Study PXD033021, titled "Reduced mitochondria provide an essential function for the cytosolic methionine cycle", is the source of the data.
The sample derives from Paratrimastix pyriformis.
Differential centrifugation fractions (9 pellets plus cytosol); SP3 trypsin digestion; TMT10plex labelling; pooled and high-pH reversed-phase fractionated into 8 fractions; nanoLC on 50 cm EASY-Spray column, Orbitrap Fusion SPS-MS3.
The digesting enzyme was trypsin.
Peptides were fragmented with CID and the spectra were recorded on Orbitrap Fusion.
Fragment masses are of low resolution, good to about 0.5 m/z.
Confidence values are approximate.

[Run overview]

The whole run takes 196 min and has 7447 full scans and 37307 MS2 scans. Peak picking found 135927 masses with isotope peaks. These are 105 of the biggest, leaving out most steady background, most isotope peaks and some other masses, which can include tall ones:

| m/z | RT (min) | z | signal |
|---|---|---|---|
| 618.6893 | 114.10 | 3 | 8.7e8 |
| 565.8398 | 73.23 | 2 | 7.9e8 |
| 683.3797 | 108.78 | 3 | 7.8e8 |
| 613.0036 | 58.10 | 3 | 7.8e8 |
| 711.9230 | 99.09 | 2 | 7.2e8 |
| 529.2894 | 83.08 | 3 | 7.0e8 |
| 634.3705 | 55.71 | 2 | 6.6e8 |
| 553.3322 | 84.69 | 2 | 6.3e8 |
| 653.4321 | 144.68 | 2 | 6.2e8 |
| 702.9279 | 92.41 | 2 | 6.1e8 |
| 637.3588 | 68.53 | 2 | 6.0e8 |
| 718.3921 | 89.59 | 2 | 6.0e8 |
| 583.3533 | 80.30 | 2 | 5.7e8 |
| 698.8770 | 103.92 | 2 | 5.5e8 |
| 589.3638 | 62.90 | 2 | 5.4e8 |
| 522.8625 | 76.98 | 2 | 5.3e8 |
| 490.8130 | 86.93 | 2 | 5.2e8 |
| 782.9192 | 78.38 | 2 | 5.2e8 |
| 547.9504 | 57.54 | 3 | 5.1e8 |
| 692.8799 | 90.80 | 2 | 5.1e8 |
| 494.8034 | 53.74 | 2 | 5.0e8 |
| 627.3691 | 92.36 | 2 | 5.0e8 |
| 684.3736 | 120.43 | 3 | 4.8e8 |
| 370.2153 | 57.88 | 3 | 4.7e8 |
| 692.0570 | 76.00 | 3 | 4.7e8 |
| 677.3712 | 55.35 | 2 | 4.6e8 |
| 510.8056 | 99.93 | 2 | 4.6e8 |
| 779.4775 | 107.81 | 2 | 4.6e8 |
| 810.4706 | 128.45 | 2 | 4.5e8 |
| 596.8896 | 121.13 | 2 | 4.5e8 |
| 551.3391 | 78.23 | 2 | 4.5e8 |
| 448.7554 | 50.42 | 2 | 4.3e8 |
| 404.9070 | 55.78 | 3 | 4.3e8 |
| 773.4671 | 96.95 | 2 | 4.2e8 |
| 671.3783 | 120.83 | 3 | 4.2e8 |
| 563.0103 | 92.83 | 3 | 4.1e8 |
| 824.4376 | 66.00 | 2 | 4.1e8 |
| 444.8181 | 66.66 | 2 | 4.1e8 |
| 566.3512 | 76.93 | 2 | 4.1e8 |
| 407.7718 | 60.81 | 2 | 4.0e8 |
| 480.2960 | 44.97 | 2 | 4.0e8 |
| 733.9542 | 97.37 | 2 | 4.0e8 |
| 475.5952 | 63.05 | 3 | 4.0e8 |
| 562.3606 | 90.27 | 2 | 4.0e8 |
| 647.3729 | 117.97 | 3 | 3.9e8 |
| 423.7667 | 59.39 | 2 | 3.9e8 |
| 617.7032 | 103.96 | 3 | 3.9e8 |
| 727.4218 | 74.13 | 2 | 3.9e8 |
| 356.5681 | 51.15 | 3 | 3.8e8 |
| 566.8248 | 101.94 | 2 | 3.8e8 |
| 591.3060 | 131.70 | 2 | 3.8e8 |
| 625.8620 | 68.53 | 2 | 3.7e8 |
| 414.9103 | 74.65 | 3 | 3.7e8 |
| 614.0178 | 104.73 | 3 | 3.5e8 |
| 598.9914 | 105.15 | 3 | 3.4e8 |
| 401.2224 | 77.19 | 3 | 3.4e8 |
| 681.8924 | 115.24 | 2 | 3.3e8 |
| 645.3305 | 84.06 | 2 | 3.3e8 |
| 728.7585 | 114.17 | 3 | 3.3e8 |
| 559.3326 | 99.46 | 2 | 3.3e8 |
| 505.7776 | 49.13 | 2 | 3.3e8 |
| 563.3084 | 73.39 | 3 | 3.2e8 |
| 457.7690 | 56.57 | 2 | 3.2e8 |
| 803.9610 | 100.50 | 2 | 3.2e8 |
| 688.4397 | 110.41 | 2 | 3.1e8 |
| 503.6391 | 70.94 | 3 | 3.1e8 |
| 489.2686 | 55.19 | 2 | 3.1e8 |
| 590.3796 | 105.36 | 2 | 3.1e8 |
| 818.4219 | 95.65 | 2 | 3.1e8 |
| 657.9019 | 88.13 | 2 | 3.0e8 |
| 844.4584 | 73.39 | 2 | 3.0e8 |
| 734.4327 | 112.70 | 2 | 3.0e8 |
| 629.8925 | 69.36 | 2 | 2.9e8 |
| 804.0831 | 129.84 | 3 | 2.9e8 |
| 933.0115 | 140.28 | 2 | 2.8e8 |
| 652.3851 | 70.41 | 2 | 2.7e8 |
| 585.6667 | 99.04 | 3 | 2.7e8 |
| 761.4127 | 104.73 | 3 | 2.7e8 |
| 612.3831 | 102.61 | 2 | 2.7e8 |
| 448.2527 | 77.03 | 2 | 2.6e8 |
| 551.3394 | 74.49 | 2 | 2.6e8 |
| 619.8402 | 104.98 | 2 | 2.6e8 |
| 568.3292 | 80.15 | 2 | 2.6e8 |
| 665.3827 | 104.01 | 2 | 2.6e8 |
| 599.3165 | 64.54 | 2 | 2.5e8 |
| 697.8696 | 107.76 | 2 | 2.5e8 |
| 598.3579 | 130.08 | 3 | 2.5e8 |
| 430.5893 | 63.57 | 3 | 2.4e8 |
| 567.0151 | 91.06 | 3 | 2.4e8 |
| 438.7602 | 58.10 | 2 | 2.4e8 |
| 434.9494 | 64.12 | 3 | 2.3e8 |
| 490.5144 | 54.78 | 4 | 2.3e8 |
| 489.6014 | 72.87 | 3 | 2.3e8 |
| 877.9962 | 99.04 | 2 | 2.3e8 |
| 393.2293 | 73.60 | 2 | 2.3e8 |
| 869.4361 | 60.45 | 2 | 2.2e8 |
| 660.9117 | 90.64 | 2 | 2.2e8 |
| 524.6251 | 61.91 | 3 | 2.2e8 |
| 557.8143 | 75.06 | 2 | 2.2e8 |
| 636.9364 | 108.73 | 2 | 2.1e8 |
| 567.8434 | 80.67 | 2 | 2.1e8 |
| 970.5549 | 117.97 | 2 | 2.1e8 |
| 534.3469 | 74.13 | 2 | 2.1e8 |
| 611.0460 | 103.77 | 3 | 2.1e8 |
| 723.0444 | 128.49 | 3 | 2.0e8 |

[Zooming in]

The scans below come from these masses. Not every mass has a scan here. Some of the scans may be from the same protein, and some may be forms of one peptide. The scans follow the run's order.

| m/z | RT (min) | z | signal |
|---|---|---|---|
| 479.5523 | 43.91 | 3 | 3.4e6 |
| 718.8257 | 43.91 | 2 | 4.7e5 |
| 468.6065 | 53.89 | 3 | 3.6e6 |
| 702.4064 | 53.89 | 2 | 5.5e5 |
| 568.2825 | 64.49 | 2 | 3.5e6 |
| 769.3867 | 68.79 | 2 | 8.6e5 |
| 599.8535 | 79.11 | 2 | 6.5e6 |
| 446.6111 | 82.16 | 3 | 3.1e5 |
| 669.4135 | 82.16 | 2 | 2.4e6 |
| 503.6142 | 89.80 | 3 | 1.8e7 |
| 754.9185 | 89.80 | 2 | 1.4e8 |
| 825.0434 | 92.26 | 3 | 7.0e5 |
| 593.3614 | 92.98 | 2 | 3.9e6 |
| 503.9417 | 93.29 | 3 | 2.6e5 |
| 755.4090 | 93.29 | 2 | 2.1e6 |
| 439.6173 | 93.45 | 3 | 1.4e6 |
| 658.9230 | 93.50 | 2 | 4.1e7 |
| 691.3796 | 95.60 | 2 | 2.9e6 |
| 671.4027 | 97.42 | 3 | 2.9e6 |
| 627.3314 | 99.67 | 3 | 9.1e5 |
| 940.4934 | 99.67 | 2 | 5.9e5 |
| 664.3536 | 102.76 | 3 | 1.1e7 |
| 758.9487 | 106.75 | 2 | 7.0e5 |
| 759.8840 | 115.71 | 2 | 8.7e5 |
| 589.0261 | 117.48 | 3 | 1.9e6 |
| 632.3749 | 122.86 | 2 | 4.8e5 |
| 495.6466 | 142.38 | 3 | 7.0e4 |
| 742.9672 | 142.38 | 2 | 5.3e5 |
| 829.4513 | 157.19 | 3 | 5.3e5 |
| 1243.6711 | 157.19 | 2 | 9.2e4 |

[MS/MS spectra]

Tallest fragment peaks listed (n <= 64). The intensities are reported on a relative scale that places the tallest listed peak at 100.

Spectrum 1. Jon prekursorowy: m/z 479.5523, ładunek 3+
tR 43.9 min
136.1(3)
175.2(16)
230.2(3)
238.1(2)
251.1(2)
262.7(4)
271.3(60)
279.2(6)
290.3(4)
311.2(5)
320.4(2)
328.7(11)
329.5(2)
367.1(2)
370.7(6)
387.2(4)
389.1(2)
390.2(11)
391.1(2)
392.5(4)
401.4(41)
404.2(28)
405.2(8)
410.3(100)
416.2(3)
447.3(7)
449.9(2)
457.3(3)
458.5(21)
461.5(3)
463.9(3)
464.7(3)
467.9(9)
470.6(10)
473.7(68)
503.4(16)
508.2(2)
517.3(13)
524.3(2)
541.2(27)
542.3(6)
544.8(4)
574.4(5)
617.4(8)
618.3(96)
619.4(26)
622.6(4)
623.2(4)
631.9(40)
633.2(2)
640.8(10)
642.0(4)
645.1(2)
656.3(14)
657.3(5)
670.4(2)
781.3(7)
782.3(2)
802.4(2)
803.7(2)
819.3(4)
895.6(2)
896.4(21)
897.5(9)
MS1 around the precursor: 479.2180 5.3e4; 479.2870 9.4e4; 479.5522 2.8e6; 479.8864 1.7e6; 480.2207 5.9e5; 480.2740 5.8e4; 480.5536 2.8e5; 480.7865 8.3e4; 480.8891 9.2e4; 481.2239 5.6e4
Explained peaks: y6++ at 410.3 | b3+ at 618.3 | precursor-H2O+++ at 473.7 | y4++ at 271.3 | y6-H2O++ at 401.4 | b8++ at 631.9 | y3+ at 404.2 | y4+ at 541.2 | b3+ iso1 at 619.4 | b5+ at 896.4 | y1+ at 175.2 | b2+ at 503.4 | y5+ at 656.3 | b6++ at 517.3 | b1+ at 390.2 | y5++ at 328.7 | y7++ at 467.9 | b5+ iso1 at 897.5 | y3+ iso1 at 405.2 | b4+ at 781.3 | y4+ iso1 at 542.3 | b7++ at 574.4 | y5+ iso1 at 657.3 | y2+ at 290.3 | y6+ at 819.3 | Imm-Y at 136.1 | b4+ iso1 at 782.3
Peptide: (+229.16)-C(+57.02)LDYDHNDR
Certainty: 0.99
From: PSI domain-containing protein (PAPYR_1971, A0ABQ8USA2)

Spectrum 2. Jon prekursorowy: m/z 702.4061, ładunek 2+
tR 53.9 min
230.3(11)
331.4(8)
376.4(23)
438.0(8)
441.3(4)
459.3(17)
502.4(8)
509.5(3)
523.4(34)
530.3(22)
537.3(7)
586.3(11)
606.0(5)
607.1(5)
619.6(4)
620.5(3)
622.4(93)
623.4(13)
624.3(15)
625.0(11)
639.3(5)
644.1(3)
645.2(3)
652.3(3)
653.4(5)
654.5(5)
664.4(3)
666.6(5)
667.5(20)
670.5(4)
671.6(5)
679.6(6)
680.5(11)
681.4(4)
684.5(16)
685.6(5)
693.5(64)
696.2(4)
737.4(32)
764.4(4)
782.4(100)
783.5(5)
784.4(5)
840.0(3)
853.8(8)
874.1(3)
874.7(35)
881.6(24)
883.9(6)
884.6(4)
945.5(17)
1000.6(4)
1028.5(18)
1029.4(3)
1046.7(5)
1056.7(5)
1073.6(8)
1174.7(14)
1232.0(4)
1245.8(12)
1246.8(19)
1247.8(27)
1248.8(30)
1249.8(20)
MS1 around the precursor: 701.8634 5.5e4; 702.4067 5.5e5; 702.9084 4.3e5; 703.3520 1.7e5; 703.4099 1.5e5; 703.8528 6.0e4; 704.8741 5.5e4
Explained peaks: b5+ at 782.4 | y3+ at 622.4 | precursor-H2O++ at 693.5 | y5+ at 874.7 | y2+ at 523.4 | y4+ at 737.4 | b6+ at 881.6 | y1+ at 376.4 | b3+ at 530.3 | b4+ at 667.5 | b7+ at 1028.5 | b2+ at 459.3 | y6+ at 945.5 | y3+ iso1 at 623.4 | b1+ at 331.4 | y7+ at 1073.6 | y5++ at 438.0 | a3+ at 502.4 | y7++ at 537.3 | y7-NH3+ at 1056.7 | b5+ iso1 at 783.5 | b2-H2O+ at 441.3 | b5-H2O+ at 764.4 | a7+ at 1000.6 | b7+ iso1 at 1029.4
Peptide: (+229.16)-TQAHDVFK(+229.16)
Certainty: 0.99
From: PH domain-containing protein (PAPYR_1382, A0ABQ8UVQ2)

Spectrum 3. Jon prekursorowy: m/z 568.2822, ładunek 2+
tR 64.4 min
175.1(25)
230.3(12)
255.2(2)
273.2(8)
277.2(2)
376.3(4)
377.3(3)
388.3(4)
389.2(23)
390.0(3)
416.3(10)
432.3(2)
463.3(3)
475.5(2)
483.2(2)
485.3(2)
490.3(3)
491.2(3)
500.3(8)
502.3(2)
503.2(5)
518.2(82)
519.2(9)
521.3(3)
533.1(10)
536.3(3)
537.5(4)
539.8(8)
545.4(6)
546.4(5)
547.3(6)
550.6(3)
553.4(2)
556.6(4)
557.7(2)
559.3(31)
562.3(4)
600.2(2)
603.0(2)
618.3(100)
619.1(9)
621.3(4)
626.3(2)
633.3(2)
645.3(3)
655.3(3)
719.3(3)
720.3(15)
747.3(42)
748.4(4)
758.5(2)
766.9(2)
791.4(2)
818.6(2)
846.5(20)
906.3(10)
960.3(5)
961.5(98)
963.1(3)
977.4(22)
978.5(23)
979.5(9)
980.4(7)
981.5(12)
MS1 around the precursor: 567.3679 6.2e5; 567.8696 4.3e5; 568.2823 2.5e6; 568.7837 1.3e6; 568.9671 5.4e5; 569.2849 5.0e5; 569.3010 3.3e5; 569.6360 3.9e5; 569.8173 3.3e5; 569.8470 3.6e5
Explained peaks: b3+ at 618.3 | b6+ at 961.5 | y4+ at 518.2 | b4+ at 747.3 | precursor-H2O++ at 559.3 | y1+ at 175.1 | y3+ at 389.2 | b5+ at 846.5 | y6+ at 720.3 | b1+ at 416.3 | y4+ iso1 at 519.2 | b3+ iso1 at 619.1 | y4-H2O+ at 500.3 | y2-NH3+ at 273.2 | b2+ at 503.2 | b4+ iso1 at 748.4 | a1+ at 388.3 | y5+ at 633.3 | b3-H2O+ at 600.2 | b2-H2O+ at 485.3
Peptide: (+229.16)-WSDEVDR
Certainty: 0.99
From: Ras-related protein Rab-1A (PAPYR_11699, A0ABQ8U363)

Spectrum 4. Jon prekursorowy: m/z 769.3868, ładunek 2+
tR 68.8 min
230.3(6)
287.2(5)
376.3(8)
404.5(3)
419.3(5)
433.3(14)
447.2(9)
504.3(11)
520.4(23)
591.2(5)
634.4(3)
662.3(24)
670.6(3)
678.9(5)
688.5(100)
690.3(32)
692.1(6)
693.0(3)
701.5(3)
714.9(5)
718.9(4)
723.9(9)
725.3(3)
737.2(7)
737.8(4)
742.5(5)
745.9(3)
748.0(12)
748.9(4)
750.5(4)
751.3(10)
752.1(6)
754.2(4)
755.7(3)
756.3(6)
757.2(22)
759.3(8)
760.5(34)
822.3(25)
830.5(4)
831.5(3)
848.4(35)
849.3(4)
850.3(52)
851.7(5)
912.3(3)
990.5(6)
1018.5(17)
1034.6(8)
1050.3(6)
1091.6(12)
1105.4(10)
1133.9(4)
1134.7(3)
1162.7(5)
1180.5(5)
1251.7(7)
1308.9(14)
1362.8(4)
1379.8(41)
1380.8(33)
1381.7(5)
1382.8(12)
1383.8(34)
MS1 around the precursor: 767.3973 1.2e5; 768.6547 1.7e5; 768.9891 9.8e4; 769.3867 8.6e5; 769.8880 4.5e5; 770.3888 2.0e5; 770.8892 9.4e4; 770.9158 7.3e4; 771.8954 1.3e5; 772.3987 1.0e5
Explained peaks: y5+ at 688.5 | b5+ at 850.3 | y6+ at 848.4 | precursor-H2O++ at 760.5 | b4+ at 690.3 | a5+ at 822.3 | a4+ at 662.3 | y3+ at 520.4 | b7+ at 1018.5 | y2+ at 433.3 | y8+ at 1091.6 | b3+ at 504.3 | b8+ at 1105.4 | b2+ at 447.2 | y1+ at 376.3 | y7+ at 1034.6 | y9+ at 1251.7 | a7+ at 990.5 | a2+ at 419.3 | b1+ at 287.2 | y6-H2O+ at 830.5 | y6+ iso1 at 849.3
Peptide: (+229.16)-GC(+57.02)GWC(+57.02)PASGK(+229.16)
Certainty: 0.99
From: PSI domain-containing protein (PAPYR_1971, A0ABQ8USA2)

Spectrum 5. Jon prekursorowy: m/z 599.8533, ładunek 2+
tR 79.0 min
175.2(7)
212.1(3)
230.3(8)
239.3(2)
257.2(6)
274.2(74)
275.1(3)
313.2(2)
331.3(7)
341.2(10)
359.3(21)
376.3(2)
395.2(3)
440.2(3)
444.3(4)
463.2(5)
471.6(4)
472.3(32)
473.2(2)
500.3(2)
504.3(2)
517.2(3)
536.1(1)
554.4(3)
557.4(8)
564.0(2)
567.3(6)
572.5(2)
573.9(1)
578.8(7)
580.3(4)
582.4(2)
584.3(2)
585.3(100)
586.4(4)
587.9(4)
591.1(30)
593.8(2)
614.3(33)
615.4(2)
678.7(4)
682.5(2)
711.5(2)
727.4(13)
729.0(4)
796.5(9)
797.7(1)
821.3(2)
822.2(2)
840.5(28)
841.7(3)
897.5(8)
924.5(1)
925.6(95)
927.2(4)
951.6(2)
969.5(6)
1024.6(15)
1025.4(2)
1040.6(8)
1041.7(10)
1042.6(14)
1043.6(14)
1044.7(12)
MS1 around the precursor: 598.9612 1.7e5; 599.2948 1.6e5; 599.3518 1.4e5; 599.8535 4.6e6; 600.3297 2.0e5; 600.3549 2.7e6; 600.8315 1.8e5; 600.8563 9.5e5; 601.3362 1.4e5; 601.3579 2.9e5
Explained peaks: b3+ at 585.3 | b6+ at 925.6 | y2+ at 274.2 | y5+ at 614.3 | b2+ at 472.3 | precursor-H2O++ at 591.1 | y7+ at 840.5 | b1+ at 359.3 | b7+ at 1024.6 | y6+ at 727.4 | b5+ at 796.5 | a3+ at 557.4 | a6+ at 897.5 | y1+ at 175.2 | a1+ at 331.3 | b3-H2O+ at 567.3 | y2-NH3+ at 257.2 | b3+ iso1 at 586.4 | a2+ at 444.3 | y4+ at 517.2 | y5+ iso1 at 615.4 | b7+ iso1 at 1025.4 | b4+ at 682.5 | b2+ iso1 at 473.2
Peptide: (+229.16)-ELIPNEVR
Certainty: 0.99
From: PH domain-containing protein (PAPYR_1382, A0ABQ8UVQ2)

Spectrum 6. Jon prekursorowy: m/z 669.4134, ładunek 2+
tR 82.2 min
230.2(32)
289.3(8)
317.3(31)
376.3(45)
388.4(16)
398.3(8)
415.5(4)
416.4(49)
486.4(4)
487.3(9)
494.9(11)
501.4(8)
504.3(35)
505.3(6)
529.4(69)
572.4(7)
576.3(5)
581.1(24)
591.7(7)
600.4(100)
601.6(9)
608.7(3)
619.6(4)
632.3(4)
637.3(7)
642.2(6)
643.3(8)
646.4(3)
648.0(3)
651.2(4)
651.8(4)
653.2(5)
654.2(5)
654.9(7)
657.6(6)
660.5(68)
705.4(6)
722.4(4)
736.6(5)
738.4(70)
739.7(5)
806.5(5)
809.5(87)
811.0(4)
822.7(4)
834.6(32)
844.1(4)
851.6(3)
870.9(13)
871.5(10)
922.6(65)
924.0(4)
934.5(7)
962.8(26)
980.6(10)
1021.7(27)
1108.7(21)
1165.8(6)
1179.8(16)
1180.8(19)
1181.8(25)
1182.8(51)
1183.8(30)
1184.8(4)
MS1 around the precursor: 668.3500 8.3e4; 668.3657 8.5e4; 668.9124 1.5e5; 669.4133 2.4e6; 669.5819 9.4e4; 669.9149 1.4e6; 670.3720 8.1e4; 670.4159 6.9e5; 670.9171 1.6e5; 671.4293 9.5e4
Explained peaks: b4+ at 600.4 | y5+ at 809.5 | y4+ at 738.4 | b3+ at 529.4 | precursor-H2O++ at 660.5 | y6+ at 922.6 | b2+ at 416.4 | y1+ at 376.3 | y2+ at 504.3 | b6+ at 834.6 | b1+ at 317.3 | y7+ at 1021.7 | b7+ at 962.8 | a2+ at 388.4 | y2-NH3+ at 487.3 | b2-H2O+ at 398.3 | a3+ at 501.4 | a1+ at 289.3 | y2+ iso1 at 505.3 | y2-H2O+ at 486.4
Peptide: (+229.16)-SVLAAYQK(+229.16)
Certainty: 0.99
From: Armadillo-type fold (PAPYR_6159, A0ABQ8UIE4)

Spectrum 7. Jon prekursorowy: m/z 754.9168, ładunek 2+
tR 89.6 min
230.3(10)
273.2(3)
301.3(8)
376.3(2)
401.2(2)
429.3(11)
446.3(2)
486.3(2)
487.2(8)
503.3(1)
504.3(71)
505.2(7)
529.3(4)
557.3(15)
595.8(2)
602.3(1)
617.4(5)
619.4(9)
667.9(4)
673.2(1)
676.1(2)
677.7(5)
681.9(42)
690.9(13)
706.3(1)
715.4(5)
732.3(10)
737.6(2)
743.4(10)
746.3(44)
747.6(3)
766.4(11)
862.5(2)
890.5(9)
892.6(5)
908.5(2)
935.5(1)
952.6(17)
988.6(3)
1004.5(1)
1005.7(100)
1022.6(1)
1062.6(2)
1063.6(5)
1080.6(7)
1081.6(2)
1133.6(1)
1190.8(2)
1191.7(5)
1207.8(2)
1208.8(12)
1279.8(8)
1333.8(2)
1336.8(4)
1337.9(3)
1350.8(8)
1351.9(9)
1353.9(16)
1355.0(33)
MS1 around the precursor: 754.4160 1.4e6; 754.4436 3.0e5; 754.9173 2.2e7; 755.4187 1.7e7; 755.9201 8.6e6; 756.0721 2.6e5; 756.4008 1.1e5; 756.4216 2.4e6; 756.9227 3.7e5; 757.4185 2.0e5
Explained peaks: b6+ at 1005.7 | y2+ at 504.3 | precursor-H2O++ at 746.3 | b7++ at 681.9 | y5+ at 952.6 | b3+ at 557.3 | y7+ at 1208.8 | b2+ at 429.3 | y4+ at 766.4 | b4+ at 743.4 | b5+ at 890.5 | y3+ at 619.4 | b1+ at 301.3 | y6+ at 1080.6 | y2+ iso1 at 505.2 | y6-NH3+ at 1063.6 | a4+ at 715.4 | y7-NH3+ at 1191.7 | a3+ at 529.3 | a1+ at 273.2 | b6-NH3+ at 988.6 | y6-H2O+ at 1062.6 | y2-H2O+ at 486.3 | y6+ iso1 at 1081.6
Peptide: (+229.16)-AQQWFDK(+229.16)Q
Certainty: 0.99
From: 60S ribosomal protein L13a (PAPYR_5686, A0ABQ8UI61)

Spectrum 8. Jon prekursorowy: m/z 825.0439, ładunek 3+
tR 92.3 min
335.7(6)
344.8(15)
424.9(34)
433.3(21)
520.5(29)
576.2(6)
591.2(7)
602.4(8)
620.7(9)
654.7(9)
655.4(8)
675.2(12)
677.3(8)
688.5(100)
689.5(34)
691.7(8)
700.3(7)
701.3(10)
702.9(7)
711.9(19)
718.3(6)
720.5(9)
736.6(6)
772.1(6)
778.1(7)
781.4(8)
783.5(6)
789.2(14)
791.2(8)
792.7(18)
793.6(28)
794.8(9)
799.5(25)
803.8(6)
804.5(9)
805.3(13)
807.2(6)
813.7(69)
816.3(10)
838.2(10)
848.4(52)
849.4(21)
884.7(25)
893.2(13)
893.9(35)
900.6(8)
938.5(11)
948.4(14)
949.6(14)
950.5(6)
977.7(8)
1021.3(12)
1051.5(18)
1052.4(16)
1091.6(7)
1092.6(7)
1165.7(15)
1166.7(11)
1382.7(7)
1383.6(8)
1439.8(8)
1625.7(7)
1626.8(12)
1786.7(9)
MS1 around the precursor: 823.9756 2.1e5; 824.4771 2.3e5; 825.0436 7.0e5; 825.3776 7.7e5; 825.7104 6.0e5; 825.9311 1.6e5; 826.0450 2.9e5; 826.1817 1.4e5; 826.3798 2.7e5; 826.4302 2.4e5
Relative to scan 4, this peptide measures about 935.35 Da heavier. Shared peaks include scan 4's y2+, y3+, y5+, y6+ and y8+. Moved by the same mass: scan 4's b2+ to 1382.7 (b10+ here), b3+ to 1439.8 (b11+ here), b4+ to 1625.7 (b12+ here).
Explained peaks: y5+ at 688.5 | b12++ at 813.7 | y6+ at 848.4 | y5+ iso1 at 689.5 | y6++ at 424.9 | y3+ at 520.5 | b13-H2O++ at 884.7 | y2+ at 433.3 | y6+ iso1 at 849.4 | y11++ at 711.9 | b7+ at 1051.5 | y5++ at 344.8 | b8+ at 1165.7 | y15++ at 949.6 | b16++ at 1021.3 | b6+ at 938.5 | b8+ iso1 at 1166.7 | b12-H2O++ at 804.5 | y10++ at 654.7 | b11++ at 720.5 | b4+ at 677.3 | b11+ at 1439.8 | b10++ at 691.7 | b15++ at 977.7 | y8+ at 1091.6 | y4+ at 591.2 | b10+ at 1382.7 | y11-H2O++ at 702.9 | b12+ at 1625.7 | b3+ at 576.2
Peptide: (+229.16)-DC(+57.02)ATC(+57.02)TLNGC(+57.02)GWC(+57.02)PASGK(+229.16)
Certainty: 0.99
From: PSI domain-containing protein (PAPYR_1971, A0ABQ8USA2)

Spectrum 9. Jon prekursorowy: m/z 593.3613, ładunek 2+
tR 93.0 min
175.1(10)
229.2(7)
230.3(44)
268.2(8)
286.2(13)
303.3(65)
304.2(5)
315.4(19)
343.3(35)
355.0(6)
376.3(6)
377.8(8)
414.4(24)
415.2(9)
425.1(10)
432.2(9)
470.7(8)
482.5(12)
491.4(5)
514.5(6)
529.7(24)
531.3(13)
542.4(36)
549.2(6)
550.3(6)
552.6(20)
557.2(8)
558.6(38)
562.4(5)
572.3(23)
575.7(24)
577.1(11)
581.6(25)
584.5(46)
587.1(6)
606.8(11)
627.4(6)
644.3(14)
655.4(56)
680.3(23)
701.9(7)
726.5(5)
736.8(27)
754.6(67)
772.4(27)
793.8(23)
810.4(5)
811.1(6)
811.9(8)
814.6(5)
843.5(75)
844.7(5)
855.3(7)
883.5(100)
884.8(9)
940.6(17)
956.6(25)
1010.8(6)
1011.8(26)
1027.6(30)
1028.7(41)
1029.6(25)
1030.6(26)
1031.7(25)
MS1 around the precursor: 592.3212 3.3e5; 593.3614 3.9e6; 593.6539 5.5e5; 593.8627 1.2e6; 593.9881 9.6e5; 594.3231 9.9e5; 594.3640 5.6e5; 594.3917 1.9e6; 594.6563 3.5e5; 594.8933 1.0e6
Explained peaks: b6+ at 883.5 | y8+ at 843.5 | b5+ at 754.6 | y3+ at 303.3 | b4+ at 655.4 | precursor-H2O++ at 584.5 | b3+ at 542.4 | b1+ at 343.3 | y7+ at 772.4 | b8+ at 1011.8 | b2+ at 414.4 | a1+ at 315.4 | b7+ at 940.6 | y6+ at 644.3 | y3-NH3+ at 286.2 | y5+ at 531.3 | y1+ at 175.1 | y4+ at 432.2 | y2-NH3+ at 229.2 | y6-NH3+ at 627.4 | a3+ at 514.5 | a5+ at 726.5
Peptide: (+229.16)-LAQLVEGAR
Certainty: 0.99
From: PH domain-containing protein (PAPYR_1382, A0ABQ8UVQ2)

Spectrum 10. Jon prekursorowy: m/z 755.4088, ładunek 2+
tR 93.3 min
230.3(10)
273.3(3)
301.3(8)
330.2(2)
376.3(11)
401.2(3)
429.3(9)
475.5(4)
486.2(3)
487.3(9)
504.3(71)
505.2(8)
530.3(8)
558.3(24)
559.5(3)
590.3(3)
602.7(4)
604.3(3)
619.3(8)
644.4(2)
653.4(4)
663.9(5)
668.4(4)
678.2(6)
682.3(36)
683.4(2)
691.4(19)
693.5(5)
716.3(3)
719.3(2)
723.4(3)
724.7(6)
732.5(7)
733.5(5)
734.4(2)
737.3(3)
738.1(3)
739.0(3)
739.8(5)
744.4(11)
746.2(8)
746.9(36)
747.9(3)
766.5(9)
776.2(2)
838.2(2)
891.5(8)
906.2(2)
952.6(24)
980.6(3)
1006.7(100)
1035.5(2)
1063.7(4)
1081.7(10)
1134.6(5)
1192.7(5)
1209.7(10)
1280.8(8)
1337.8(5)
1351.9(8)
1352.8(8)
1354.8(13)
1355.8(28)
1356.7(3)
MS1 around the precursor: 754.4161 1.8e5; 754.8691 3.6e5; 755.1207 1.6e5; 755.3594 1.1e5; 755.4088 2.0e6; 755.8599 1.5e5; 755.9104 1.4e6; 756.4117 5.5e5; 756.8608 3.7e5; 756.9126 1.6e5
Against scan 7, the neutral mass is about 0.98 Da heavier. Recurring here: that scan's b1+, b2+, b7++, y2+, y3+, y4+ and y5+.
Explained peaks: b6+ at 1006.7 | y2+ at 504.3 | b7++ at 682.3 | y5+ at 952.6 | b3+ at 558.3 | b4+ at 744.4 | y6+ at 1081.7 | y7+ at 1209.7 | y4+ at 766.5 | y2-NH3+ at 487.3 | b2+ at 429.3 | y3+ at 619.3 | precursor-H2O++ at 746.2 | b5+ at 891.5 | a3+ at 530.3 | b1+ at 301.3 | y2+ iso1 at 505.2 | y7-NH3+ at 1192.7 | y6-H2O+ at 1063.7 | a1+ at 273.3 | a2+ at 401.2
Peptide: (+229.16)-AQQ(+0.98)WFDK(+229.16)Q
Certainty: 0.99
From: 60S ribosomal protein L13a (PAPYR_5686, A0ABQ8UI61)

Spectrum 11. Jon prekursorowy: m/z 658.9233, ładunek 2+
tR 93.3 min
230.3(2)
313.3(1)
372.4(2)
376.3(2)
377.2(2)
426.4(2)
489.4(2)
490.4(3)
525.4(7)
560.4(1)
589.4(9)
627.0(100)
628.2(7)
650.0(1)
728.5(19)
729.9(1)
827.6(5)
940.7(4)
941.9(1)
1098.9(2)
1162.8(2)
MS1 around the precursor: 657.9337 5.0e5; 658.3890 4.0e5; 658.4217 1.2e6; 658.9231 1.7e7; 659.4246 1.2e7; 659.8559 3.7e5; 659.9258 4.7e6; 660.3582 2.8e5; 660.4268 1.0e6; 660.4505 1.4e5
Explained peaks: y5+ at 728.5 | b3+ at 589.4 | y6+ at 827.6 | y7+ at 940.7 | b2+ at 490.4 | y1+ at 376.3 | b1+ at 377.2 | y2+ at 489.4 | y3+ at 560.4
Peptide: (+229.16)-M(+15.99)IVPAALK(+229.16)
Certainty: 0.99
From: 60S ribosomal protein L13a (PAPYR_5686, A0ABQ8UI61)

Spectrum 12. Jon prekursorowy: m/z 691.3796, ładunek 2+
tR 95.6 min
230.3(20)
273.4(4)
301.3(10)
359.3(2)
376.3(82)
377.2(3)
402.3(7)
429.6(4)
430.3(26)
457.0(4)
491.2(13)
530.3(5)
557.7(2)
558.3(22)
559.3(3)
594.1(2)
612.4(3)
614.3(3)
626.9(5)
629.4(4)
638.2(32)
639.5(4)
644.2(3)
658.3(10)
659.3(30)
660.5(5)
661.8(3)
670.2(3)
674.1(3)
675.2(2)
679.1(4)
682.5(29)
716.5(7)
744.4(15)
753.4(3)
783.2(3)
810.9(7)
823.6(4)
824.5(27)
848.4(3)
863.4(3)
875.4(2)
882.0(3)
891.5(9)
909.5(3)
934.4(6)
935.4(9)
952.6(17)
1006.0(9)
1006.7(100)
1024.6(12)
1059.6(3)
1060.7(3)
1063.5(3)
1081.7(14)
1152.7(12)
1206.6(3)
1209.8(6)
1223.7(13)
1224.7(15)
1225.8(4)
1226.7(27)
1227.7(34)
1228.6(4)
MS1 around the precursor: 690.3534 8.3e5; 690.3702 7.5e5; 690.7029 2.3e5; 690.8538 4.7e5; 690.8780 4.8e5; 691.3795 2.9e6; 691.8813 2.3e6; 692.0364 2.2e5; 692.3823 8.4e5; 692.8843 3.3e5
Relative to scan 10, the neutral mass is about 128.06 Da lighter. Recurring here: that scan's b1+, b3+, b4+, b5+ and b6+. Shifted by that mass: scan 10's y2+ to 376.3 (y1+ here), y3+ to 491.2 (y2+ here), y4+ to 638.2 (y3+ here), y5+ to 824.5 (y4+ here), y7+ to 1081.7 (y6+ here).
Explained peaks: b6+ at 1006.7 | y1+ at 376.3 | y3+ at 638.2 | precursor-H2O++ at 682.5 | y4+ at 824.5 | b2+ at 430.3 | b3+ at 558.3 | y5+ at 952.6 | b4+ at 744.4 | y6+ at 1081.7 | y2+ at 491.2 | b1+ at 301.3 | b5+ at 891.5 | y5-NH3+ at 935.4 | a4+ at 716.5 | a2+ at 402.3 | y5-H2O+ at 934.4 | a3+ at 530.3 | a1+ at 273.4 | y1+ iso1 at 377.2 | y6-H2O+ at 1063.5 | b3+ iso1 at 559.3 | y1-NH3+ at 359.3
Peptide: (+229.16)-AQ(+0.98)QWFDK(+229.16)
Certainty: 0.99
From: 60S ribosomal protein L13a (PAPYR_5686, A0ABQ8UI61)

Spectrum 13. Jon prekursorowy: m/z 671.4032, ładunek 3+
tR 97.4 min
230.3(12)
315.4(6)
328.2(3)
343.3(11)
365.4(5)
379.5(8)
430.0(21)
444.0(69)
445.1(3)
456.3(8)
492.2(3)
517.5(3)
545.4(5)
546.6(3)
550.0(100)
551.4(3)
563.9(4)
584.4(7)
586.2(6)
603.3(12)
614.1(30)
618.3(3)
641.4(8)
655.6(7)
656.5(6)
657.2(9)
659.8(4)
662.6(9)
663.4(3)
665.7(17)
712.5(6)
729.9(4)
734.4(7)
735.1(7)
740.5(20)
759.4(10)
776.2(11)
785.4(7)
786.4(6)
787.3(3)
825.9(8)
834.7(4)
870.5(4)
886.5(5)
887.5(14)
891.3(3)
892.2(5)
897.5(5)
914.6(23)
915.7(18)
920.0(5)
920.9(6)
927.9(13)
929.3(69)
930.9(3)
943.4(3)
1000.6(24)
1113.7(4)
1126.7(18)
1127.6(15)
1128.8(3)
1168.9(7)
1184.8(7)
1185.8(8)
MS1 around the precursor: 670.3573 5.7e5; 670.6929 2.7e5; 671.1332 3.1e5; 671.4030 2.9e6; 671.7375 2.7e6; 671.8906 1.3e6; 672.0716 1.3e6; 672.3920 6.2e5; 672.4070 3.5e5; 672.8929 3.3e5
Explained peaks: b6++ at 550.0 | b4++ or y4+ at 444.0 | b7++ at 614.1 | y8+ at 914.6 | b3-NH3+ at 740.5 | y10+ at 1126.7 | precursor-H2O+++ at 665.7 | y10+ iso1 at 1127.6 | b10-H2O++ at 776.2 | b11-H2O++ or b11-NH3++ at 825.9 | b3++ at 379.5 | b9++ at 734.4 | y5+ at 545.4 | b4+ at 886.5 | b11++ at 834.7 | y10++ at 563.9 | b12++ at 891.3
Peptide: (+229.16)-GK(+229.16)LEPDQIQTVLGR
Certainty: 0.99
From: Armadillo-type fold (PAPYR_6159, A0ABQ8UIE4)

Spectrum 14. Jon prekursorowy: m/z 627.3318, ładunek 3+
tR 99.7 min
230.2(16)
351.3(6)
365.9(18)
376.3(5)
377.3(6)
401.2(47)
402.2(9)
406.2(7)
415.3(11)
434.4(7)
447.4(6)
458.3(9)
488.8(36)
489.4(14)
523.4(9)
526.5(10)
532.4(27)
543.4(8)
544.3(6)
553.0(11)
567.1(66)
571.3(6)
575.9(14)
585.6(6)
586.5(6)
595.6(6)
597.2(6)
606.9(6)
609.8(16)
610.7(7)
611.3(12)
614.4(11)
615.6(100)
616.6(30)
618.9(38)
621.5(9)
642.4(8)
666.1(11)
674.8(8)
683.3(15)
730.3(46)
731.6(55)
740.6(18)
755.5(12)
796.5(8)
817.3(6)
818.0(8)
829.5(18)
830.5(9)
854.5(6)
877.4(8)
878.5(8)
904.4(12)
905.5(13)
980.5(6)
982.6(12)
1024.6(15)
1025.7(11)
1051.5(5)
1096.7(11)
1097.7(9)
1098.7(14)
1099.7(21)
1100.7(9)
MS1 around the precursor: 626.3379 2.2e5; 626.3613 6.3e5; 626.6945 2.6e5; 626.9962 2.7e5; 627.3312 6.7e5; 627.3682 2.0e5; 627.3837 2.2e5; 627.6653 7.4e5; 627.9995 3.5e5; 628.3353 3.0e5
Explained peaks: b10-H2O++ at 615.6 | b9-H2O++ at 567.1 | b12-H2O++ at 731.6 | y3+ at 401.2 | y6+ at 730.3 | b7++ at 488.8 | b8++ at 532.4 | y6++ at 365.9 | b12++ at 740.6 | b6+ at 829.5 | b5-H2O+ at 683.3 | b9++ at 575.9 | y8+ at 904.4 | b4+ at 614.4 | b6++ at 415.3 | y9++ at 526.5 | b6+ iso1 at 830.5 | b8-H2O++ at 523.4 | y3+ iso1 at 402.2 | precursor-H2O+++ at 621.5 | b3+ at 543.4 | b11++ at 674.8 | y7+ at 817.3 | y9+ at 1051.5
Peptide: (+229.16)-TVLASQFSSPTMPER
Certainty: 0.99
From: Uncharacterized protein (PAPYR_5058, A0ABQ8UKQ4)

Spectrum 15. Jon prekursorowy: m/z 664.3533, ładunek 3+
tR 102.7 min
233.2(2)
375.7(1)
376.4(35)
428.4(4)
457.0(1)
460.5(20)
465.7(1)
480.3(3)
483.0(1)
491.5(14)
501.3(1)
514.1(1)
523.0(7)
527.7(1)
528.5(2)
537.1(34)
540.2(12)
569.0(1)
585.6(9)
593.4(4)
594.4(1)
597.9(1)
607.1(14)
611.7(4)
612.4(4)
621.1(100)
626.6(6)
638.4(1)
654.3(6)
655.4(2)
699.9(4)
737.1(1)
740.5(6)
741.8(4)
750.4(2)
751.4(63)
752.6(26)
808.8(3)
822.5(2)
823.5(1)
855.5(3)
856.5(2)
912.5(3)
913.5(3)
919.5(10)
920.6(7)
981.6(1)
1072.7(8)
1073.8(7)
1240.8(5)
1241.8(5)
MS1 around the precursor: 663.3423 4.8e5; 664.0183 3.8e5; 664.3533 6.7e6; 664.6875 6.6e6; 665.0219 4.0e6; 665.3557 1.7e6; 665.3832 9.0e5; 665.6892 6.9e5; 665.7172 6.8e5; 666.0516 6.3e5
Explained peaks: b9++ at 621.1 | y4+ at 751.4 | y1+ at 376.4 | b7++ at 537.1 | y4+ iso1 at 752.6 | y6++ at 460.5 | y2+ at 491.5 | y7++ at 540.2 | y6+ at 919.5 | b8++ at 585.6 | b7+ at 1072.7 | y6+ iso1 at 920.6 | b4+ at 740.5 | y9++ at 626.6 | y3+ at 654.3 | b9+ at 1240.8 | b3+ at 593.4 | b9-H2O++ at 611.7 | b5++ at 428.4 | y10++ at 699.9 | b5+ at 855.5 | b2+ at 480.3 | b6+ at 912.5 | y5+ at 822.5 | y3+ iso1 at 655.4 | b5+ iso1 at 856.5 | y5+ iso1 at 823.5 | b3+ iso1 at 594.4
Peptide: (+229.16)-LHIFDGC(+57.02)PAPYDK(+229.16)
Certainty: 0.99
From: 60S ribosomal protein L13a (PAPYR_5686, A0ABQ8UI61)

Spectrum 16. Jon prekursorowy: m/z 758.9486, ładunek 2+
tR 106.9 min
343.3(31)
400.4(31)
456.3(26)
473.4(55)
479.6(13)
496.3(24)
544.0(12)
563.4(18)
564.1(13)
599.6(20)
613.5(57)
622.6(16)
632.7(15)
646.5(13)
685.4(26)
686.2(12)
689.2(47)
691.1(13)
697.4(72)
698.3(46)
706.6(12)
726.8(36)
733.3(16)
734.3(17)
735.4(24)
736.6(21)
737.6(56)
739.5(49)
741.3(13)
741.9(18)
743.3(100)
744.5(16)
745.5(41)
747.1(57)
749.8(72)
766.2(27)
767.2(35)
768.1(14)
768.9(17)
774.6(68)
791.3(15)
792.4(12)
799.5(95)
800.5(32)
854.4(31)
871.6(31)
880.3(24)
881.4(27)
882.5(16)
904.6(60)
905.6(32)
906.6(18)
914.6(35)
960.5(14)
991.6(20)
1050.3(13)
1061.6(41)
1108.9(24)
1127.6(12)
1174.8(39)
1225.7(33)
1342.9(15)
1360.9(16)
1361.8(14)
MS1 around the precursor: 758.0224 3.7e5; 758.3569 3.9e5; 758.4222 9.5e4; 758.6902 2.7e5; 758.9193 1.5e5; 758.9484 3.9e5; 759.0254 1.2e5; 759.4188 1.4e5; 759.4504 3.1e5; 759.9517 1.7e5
Explained peaks: b5+ at 743.3 | precursor-H2O++ at 749.8 | y7+ at 774.6 | y10+ at 1061.6 | y11+ at 1174.8 | b1+ at 343.3 | b6+ at 871.6 | b2+ at 456.3 | b11+ at 1342.9 | y9+ at 960.5 | y6+ at 646.5
Peptide: (+229.16)-LLTADQSLALSR
Certainty: 0.99
From: Serine/threonine-protein kinase ATG1a (PAPYR_248, A0ABQ8UZL6)

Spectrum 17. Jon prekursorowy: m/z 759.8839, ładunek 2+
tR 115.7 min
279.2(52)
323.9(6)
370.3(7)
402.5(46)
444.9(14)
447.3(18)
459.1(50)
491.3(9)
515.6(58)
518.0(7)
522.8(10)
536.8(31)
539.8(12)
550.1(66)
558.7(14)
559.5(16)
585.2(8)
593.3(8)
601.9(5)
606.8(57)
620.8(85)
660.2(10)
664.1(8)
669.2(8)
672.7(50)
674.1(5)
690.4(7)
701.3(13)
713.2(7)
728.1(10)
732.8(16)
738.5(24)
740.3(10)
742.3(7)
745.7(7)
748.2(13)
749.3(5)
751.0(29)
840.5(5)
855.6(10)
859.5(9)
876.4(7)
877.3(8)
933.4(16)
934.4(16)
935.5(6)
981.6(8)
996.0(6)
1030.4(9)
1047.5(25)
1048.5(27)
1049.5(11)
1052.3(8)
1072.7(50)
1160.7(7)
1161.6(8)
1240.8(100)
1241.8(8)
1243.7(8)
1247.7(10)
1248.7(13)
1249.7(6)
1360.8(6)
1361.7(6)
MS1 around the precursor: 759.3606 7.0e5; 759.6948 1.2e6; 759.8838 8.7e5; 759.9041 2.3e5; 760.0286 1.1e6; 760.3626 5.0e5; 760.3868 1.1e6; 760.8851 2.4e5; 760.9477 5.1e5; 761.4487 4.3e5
Compared with scan 15, this peptide measures about 472.28 Da lighter. The peaks in common include scan 15's b5+, b7+, b7++, b9+ and b9++. Shifted by that mass: scan 15's y4+ to 279.2 (y2+ here), y6+ to 447.3 (y4+ here).
Explained peaks: b9+ at 1240.8 | b9++ at 620.8 | y2+ at 279.2 | b7+ at 1072.7 | b7++ at 536.8 | precursor-H2O++ at 751.0 | y4+ at 447.3 | b5+ at 855.6 | b9+ iso1 at 1241.8
Peptide: (+229.16)-LHIFDGC(+57.02)PAPY
Certainty: 0.99
From: 60S ribosomal protein L13a (PAPYR_5686, A0ABQ8UI61)

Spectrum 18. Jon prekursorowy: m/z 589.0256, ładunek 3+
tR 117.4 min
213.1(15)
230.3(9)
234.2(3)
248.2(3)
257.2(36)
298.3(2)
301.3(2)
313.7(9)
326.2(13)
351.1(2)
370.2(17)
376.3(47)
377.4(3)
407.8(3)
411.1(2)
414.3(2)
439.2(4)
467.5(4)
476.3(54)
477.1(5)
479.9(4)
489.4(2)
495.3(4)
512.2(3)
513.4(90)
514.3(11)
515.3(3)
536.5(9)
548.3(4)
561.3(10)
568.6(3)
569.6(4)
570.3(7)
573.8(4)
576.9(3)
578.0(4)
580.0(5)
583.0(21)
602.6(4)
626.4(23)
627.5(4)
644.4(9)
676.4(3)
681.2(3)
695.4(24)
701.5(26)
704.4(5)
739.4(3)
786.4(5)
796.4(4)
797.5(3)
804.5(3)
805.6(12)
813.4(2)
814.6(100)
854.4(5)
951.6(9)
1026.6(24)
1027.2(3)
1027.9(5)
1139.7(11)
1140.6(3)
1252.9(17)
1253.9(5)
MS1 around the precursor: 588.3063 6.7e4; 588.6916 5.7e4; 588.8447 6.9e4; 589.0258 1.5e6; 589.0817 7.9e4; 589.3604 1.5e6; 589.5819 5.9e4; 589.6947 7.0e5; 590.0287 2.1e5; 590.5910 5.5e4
Explained peaks: b6+ at 814.6 | y2+ at 513.4 | y6++ at 476.3 | y1+ at 376.3 | y2++ at 257.2 | b5+ at 701.5 | b8+ at 1026.6 | b11++ at 695.4 | precursor-H2O+++ at 583.0 | y4++ at 370.2 | b9+ at 1139.7 | y2+ iso1 at 514.3 | y8++ or b9-H2O++ at 561.3 | y6+ at 951.6 | y3++ at 313.7 | b4+ at 644.4 | b9++ at 570.3 | y2-H2O+ at 495.3 | y4+ at 739.4 | b9+ iso1 at 1140.6 | b6++ at 407.8 | y10++ at 676.4 | y1+ iso1 at 377.4 | b2+ at 414.3 | b1+ at 301.3
Peptide: (+229.16)-ALTEGLPDLLHK(+229.16)
Certainty: 0.99
From: Armadillo-type fold (PAPYR_6159, A0ABQ8UIE4)

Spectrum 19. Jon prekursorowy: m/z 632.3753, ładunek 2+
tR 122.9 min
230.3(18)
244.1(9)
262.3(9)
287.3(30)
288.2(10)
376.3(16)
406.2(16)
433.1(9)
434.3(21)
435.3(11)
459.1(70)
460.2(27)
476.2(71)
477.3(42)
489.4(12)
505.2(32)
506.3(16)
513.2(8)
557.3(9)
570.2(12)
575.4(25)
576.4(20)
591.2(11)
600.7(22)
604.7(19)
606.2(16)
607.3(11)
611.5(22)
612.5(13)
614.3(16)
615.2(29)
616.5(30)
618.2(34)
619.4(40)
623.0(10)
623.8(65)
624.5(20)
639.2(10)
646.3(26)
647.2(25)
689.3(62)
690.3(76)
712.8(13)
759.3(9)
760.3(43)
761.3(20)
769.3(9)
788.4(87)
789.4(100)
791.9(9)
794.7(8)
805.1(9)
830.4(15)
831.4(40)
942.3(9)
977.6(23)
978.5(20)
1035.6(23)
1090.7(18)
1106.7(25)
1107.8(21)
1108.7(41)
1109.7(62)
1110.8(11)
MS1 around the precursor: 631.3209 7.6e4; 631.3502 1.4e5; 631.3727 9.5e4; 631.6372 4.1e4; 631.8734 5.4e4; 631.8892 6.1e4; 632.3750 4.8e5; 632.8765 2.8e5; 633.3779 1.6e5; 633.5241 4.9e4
Explained peaks: b6+ at 788.4 | y4+ at 476.2 | b5+ at 689.3 | b4+ at 618.2 | b3+ at 505.2 | b1+ at 287.3 | y6+ at 646.3 | y5+ at 575.4 | y9+ at 977.6 | b2+ at 434.3 | a2+ at 406.2 | y8+ at 830.4 | y9++ at 489.4 | y7+ at 759.3 | b8+ at 942.3
Peptide: (+229.16)-GFALAVPGFR
Certainty: 0.99
From: Ankyrin repeat protein (PAPYR_10248, A0ABQ8U6B9)

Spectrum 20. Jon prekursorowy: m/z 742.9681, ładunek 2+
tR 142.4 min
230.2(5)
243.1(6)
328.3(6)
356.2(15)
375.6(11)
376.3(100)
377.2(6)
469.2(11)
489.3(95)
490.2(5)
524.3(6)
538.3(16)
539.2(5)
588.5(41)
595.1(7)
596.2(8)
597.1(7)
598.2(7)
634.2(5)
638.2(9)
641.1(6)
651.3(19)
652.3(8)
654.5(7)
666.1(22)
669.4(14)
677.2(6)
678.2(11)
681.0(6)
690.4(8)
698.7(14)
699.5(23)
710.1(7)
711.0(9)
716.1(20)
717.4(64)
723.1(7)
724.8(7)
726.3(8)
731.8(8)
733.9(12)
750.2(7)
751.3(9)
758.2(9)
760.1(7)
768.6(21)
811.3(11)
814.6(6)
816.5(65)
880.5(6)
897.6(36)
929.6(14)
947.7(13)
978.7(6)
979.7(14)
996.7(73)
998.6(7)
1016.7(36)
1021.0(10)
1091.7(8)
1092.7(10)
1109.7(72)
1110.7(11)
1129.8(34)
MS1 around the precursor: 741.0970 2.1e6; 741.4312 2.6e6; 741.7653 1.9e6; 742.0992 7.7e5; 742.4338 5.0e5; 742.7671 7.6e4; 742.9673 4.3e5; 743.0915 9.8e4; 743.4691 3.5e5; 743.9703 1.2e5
Explained peaks: y1+ at 376.3 | y2+ at 489.3 | b10+ at 996.7 | b11+ at 1109.7 | y5+ at 816.5 | y4+ at 717.4 | y3+ at 588.5 | b9+ at 897.6 | y7+ at 1016.7 | y8+ at 1129.8 | y4-H2O+ at 699.5 | b8+ at 768.6 | b7-H2O+ at 651.3 | b6-H2O+ at 538.3 | b4+ at 356.2 | y6+ at 929.6 | b10-NH3+ at 979.7 | b7+ at 669.4 | precursor-H2O++ at 733.9 | b5+ at 469.2 | b11+ iso1 at 1110.7 | b11-NH3+ at 1092.7 | b8-NH3+ at 751.3 | b7-H2O+ iso1 at 652.3 | b11-H2O+ at 1091.7 | y7-H2O+ at 998.6 | b9-NH3+ at 880.5 | b3+ at 243.1 | a4+ at 328.3 | y1+ iso1 at 377.2 | b10-H2O+ at 978.7 | y2+ iso1 at 490.2
Peptide: NAGIISLVEVLK(+229.16)
Certainty: 0.99
From: Uncharacterized protein (PAPYR_5058, A0ABQ8UKQ4)

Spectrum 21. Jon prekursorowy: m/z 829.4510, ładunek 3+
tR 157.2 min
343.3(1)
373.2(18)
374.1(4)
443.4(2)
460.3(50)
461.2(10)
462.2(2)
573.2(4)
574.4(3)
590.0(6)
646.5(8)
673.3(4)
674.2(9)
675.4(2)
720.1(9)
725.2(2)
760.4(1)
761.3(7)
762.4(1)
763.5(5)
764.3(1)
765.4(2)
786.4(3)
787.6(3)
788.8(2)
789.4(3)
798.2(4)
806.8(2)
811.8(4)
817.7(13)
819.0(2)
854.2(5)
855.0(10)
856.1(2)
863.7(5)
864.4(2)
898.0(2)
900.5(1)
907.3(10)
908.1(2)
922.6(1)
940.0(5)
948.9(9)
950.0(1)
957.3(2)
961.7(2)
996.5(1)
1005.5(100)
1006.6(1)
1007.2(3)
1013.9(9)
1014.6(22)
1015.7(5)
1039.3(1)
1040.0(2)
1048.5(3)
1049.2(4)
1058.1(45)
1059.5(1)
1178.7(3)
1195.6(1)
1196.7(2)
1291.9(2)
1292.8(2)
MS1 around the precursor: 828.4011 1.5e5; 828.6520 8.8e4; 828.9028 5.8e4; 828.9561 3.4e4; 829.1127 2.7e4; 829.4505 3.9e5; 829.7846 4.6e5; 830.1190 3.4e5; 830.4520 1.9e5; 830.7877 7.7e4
Explained peaks: b18-H2O++ at 1005.5 | y4+ at 460.3 | y3+ at 373.2 | b16++ or y17++ at 907.3 | y4+ iso1 at 461.2 | b18++ at 1013.9 | b12++ at 720.1 | y6+ at 674.2 | b11++ at 646.5 | y7+ at 761.3 | b15++ at 863.7 | b13++ at 763.5 | y5+ at 573.2 | y3+ iso1 at 374.1 | b5+ at 673.3 | b6+ at 786.4 | y10+ at 1048.5 | b10+ at 1178.7 | y9+ at 961.7 | y6+ iso1 at 675.4 | b14++ at 806.8 | y7+ iso1 at 762.4 | y11+ at 1195.6
Peptide: (+229.16)-TGSVVLGGDYLFSSLSTLSPTR
Certainty: 0.99
From: Uncharacterized protein (PAPYR_958, A0ABQ8UT86)

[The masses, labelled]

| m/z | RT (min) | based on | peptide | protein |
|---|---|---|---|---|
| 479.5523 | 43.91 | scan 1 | (+229.16)-C(+57.02)LDYDHNDR | PSI domain-containing protein (A0ABQ8USA2) |
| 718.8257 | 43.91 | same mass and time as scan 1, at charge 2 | (+229.16)-C(+57.02)LDYDHNDR | PSI domain-containing protein (A0ABQ8USA2) |
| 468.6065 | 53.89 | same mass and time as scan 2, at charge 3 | (+229.16)-TQAHDVFK(+229.16) | PH domain-containing protein (A0ABQ8UVQ2) |
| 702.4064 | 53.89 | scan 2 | (+229.16)-TQAHDVFK(+229.16) | PH domain-containing protein (A0ABQ8UVQ2) |
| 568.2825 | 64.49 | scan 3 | (+229.16)-WSDEVDR | Ras-related protein Rab-1A (A0ABQ8U363) |
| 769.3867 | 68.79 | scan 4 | (+229.16)-GC(+57.02)GWC(+57.02)PASGK(+229.16) | PSI domain-containing protein (A0ABQ8USA2) |
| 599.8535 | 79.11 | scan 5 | (+229.16)-ELIPNEVR | PH domain-containing protein (A0ABQ8UVQ2) |
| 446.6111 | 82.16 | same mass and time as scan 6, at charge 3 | (+229.16)-SVLAAYQK(+229.16) | Armadillo-type fold (A0ABQ8UIE4) |
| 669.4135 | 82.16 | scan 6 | (+229.16)-SVLAAYQK(+229.16) | Armadillo-type fold (A0ABQ8UIE4) |
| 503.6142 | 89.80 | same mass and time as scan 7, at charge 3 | (+229.16)-AQQWFDK(+229.16)Q | 60S ribosomal protein L13a (A0ABQ8UI61) |
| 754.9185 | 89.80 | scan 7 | (+229.16)-AQQWFDK(+229.16)Q | 60S ribosomal protein L13a (A0ABQ8UI61) |
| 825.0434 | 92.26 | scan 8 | (+229.16)-DC(+57.02)ATC(+57.02)TLNGC(+57.02)GWC(+57.02)PASGK(+229.16) | PSI domain-containing protein (A0ABQ8USA2) |
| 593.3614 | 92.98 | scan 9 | (+229.16)-LAQLVEGAR | PH domain-containing protein (A0ABQ8UVQ2) |
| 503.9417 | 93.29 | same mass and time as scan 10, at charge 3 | (+229.16)-AQQ(+0.98)WFDK(+229.16)Q | 60S ribosomal protein L13a (A0ABQ8UI61) |
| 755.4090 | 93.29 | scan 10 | (+229.16)-AQQ(+0.98)WFDK(+229.16)Q | 60S ribosomal protein L13a (A0ABQ8UI61) |
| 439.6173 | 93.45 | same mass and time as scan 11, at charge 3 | (+229.16)-M(+15.99)IVPAALK(+229.16) | 60S ribosomal protein L13a (A0ABQ8UI61) |
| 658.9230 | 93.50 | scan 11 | (+229.16)-M(+15.99)IVPAALK(+229.16) | 60S ribosomal protein L13a (A0ABQ8UI61) |
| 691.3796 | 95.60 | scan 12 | (+229.16)-AQ(+0.98)QWFDK(+229.16) | 60S ribosomal protein L13a (A0ABQ8UI61) |
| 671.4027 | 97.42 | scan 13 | (+229.16)-GK(+229.16)LEPDQIQTVLGR | Armadillo-type fold (A0ABQ8UIE4) |
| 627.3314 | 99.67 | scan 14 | (+229.16)-TVLASQFSSPTMPER | Uncharacterized protein (A0ABQ8UKQ4) |
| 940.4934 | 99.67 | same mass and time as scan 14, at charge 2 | (+229.16)-TVLASQFSSPTMPER | Uncharacterized protein (A0ABQ8UKQ4) |
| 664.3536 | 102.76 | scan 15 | (+229.16)-LHIFDGC(+57.02)PAPYDK(+229.16) | 60S ribosomal protein L13a (A0ABQ8UI61) |
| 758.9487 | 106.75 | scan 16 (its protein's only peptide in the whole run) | (+229.16)-LLTADQSLALSR | Serine/threonine-protein kinase ATG1a (A0ABQ8UZL6) (rests on one peptide) |
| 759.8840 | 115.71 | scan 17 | (+229.16)-LHIFDGC(+57.02)PAPY | 60S ribosomal protein L13a (A0ABQ8UI61) |
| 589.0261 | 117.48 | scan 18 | (+229.16)-ALTEGLPDLLHK(+229.16) | Armadillo-type fold (A0ABQ8UIE4) |
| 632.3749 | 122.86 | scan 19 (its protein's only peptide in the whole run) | (+229.16)-GFALAVPGFR | Ankyrin repeat protein (A0ABQ8U6B9) (rests on one peptide) |
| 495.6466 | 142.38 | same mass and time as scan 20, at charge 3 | NAGIISLVEVLK(+229.16) | Uncharacterized protein (A0ABQ8UKQ4) |
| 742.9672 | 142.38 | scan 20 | NAGIISLVEVLK(+229.16) | Uncharacterized protein (A0ABQ8UKQ4) |
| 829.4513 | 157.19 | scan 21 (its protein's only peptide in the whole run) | (+229.16)-TGSVVLGGDYLFSSLSTLSPTR | Uncharacterized protein (A0ABQ8UT86) (rests on one peptide) |
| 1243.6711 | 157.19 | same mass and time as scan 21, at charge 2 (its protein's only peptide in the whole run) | (+229.16)-TGSVVLGGDYLFSSLSTLSPTR | Uncharacterized protein (A0ABQ8UT86) (rests on one peptide) |

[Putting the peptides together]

- Scans 1, 4 and 8: 3 peptides of PSI domain-containing protein (PAPYR_1971, A0ABQ8USA2). These scans cover residues 128-154 of its 397 residues.
- Scans 2, 5 and 9: 3 peptides of PH domain-containing protein (PAPYR_1382, A0ABQ8UVQ2). These scans cover residues 47-54, 191-198 and 330-338 of its 556 residues.
- Scans 6, 13 and 18: 3 peptides of Armadillo-type fold (PAPYR_6159, A0ABQ8UIE4). These scans cover residues 132-139, 411-424 and 641-652 of its 1738 residues.
- Scans 7, 10, 11, 12, 15 and 17: 5 peptides of 60S ribosomal protein L13a (PAPYR_5686, A0ABQ8UI61). These scans cover residues 118-130, 134-141 and 180-187 of its 187 residues.
- Scans 14 and 20: 2 peptides of Uncharacterized protein (PAPYR_5058, A0ABQ8UKQ4). These scans cover residues 25-39 and 77-88 of its 151 residues.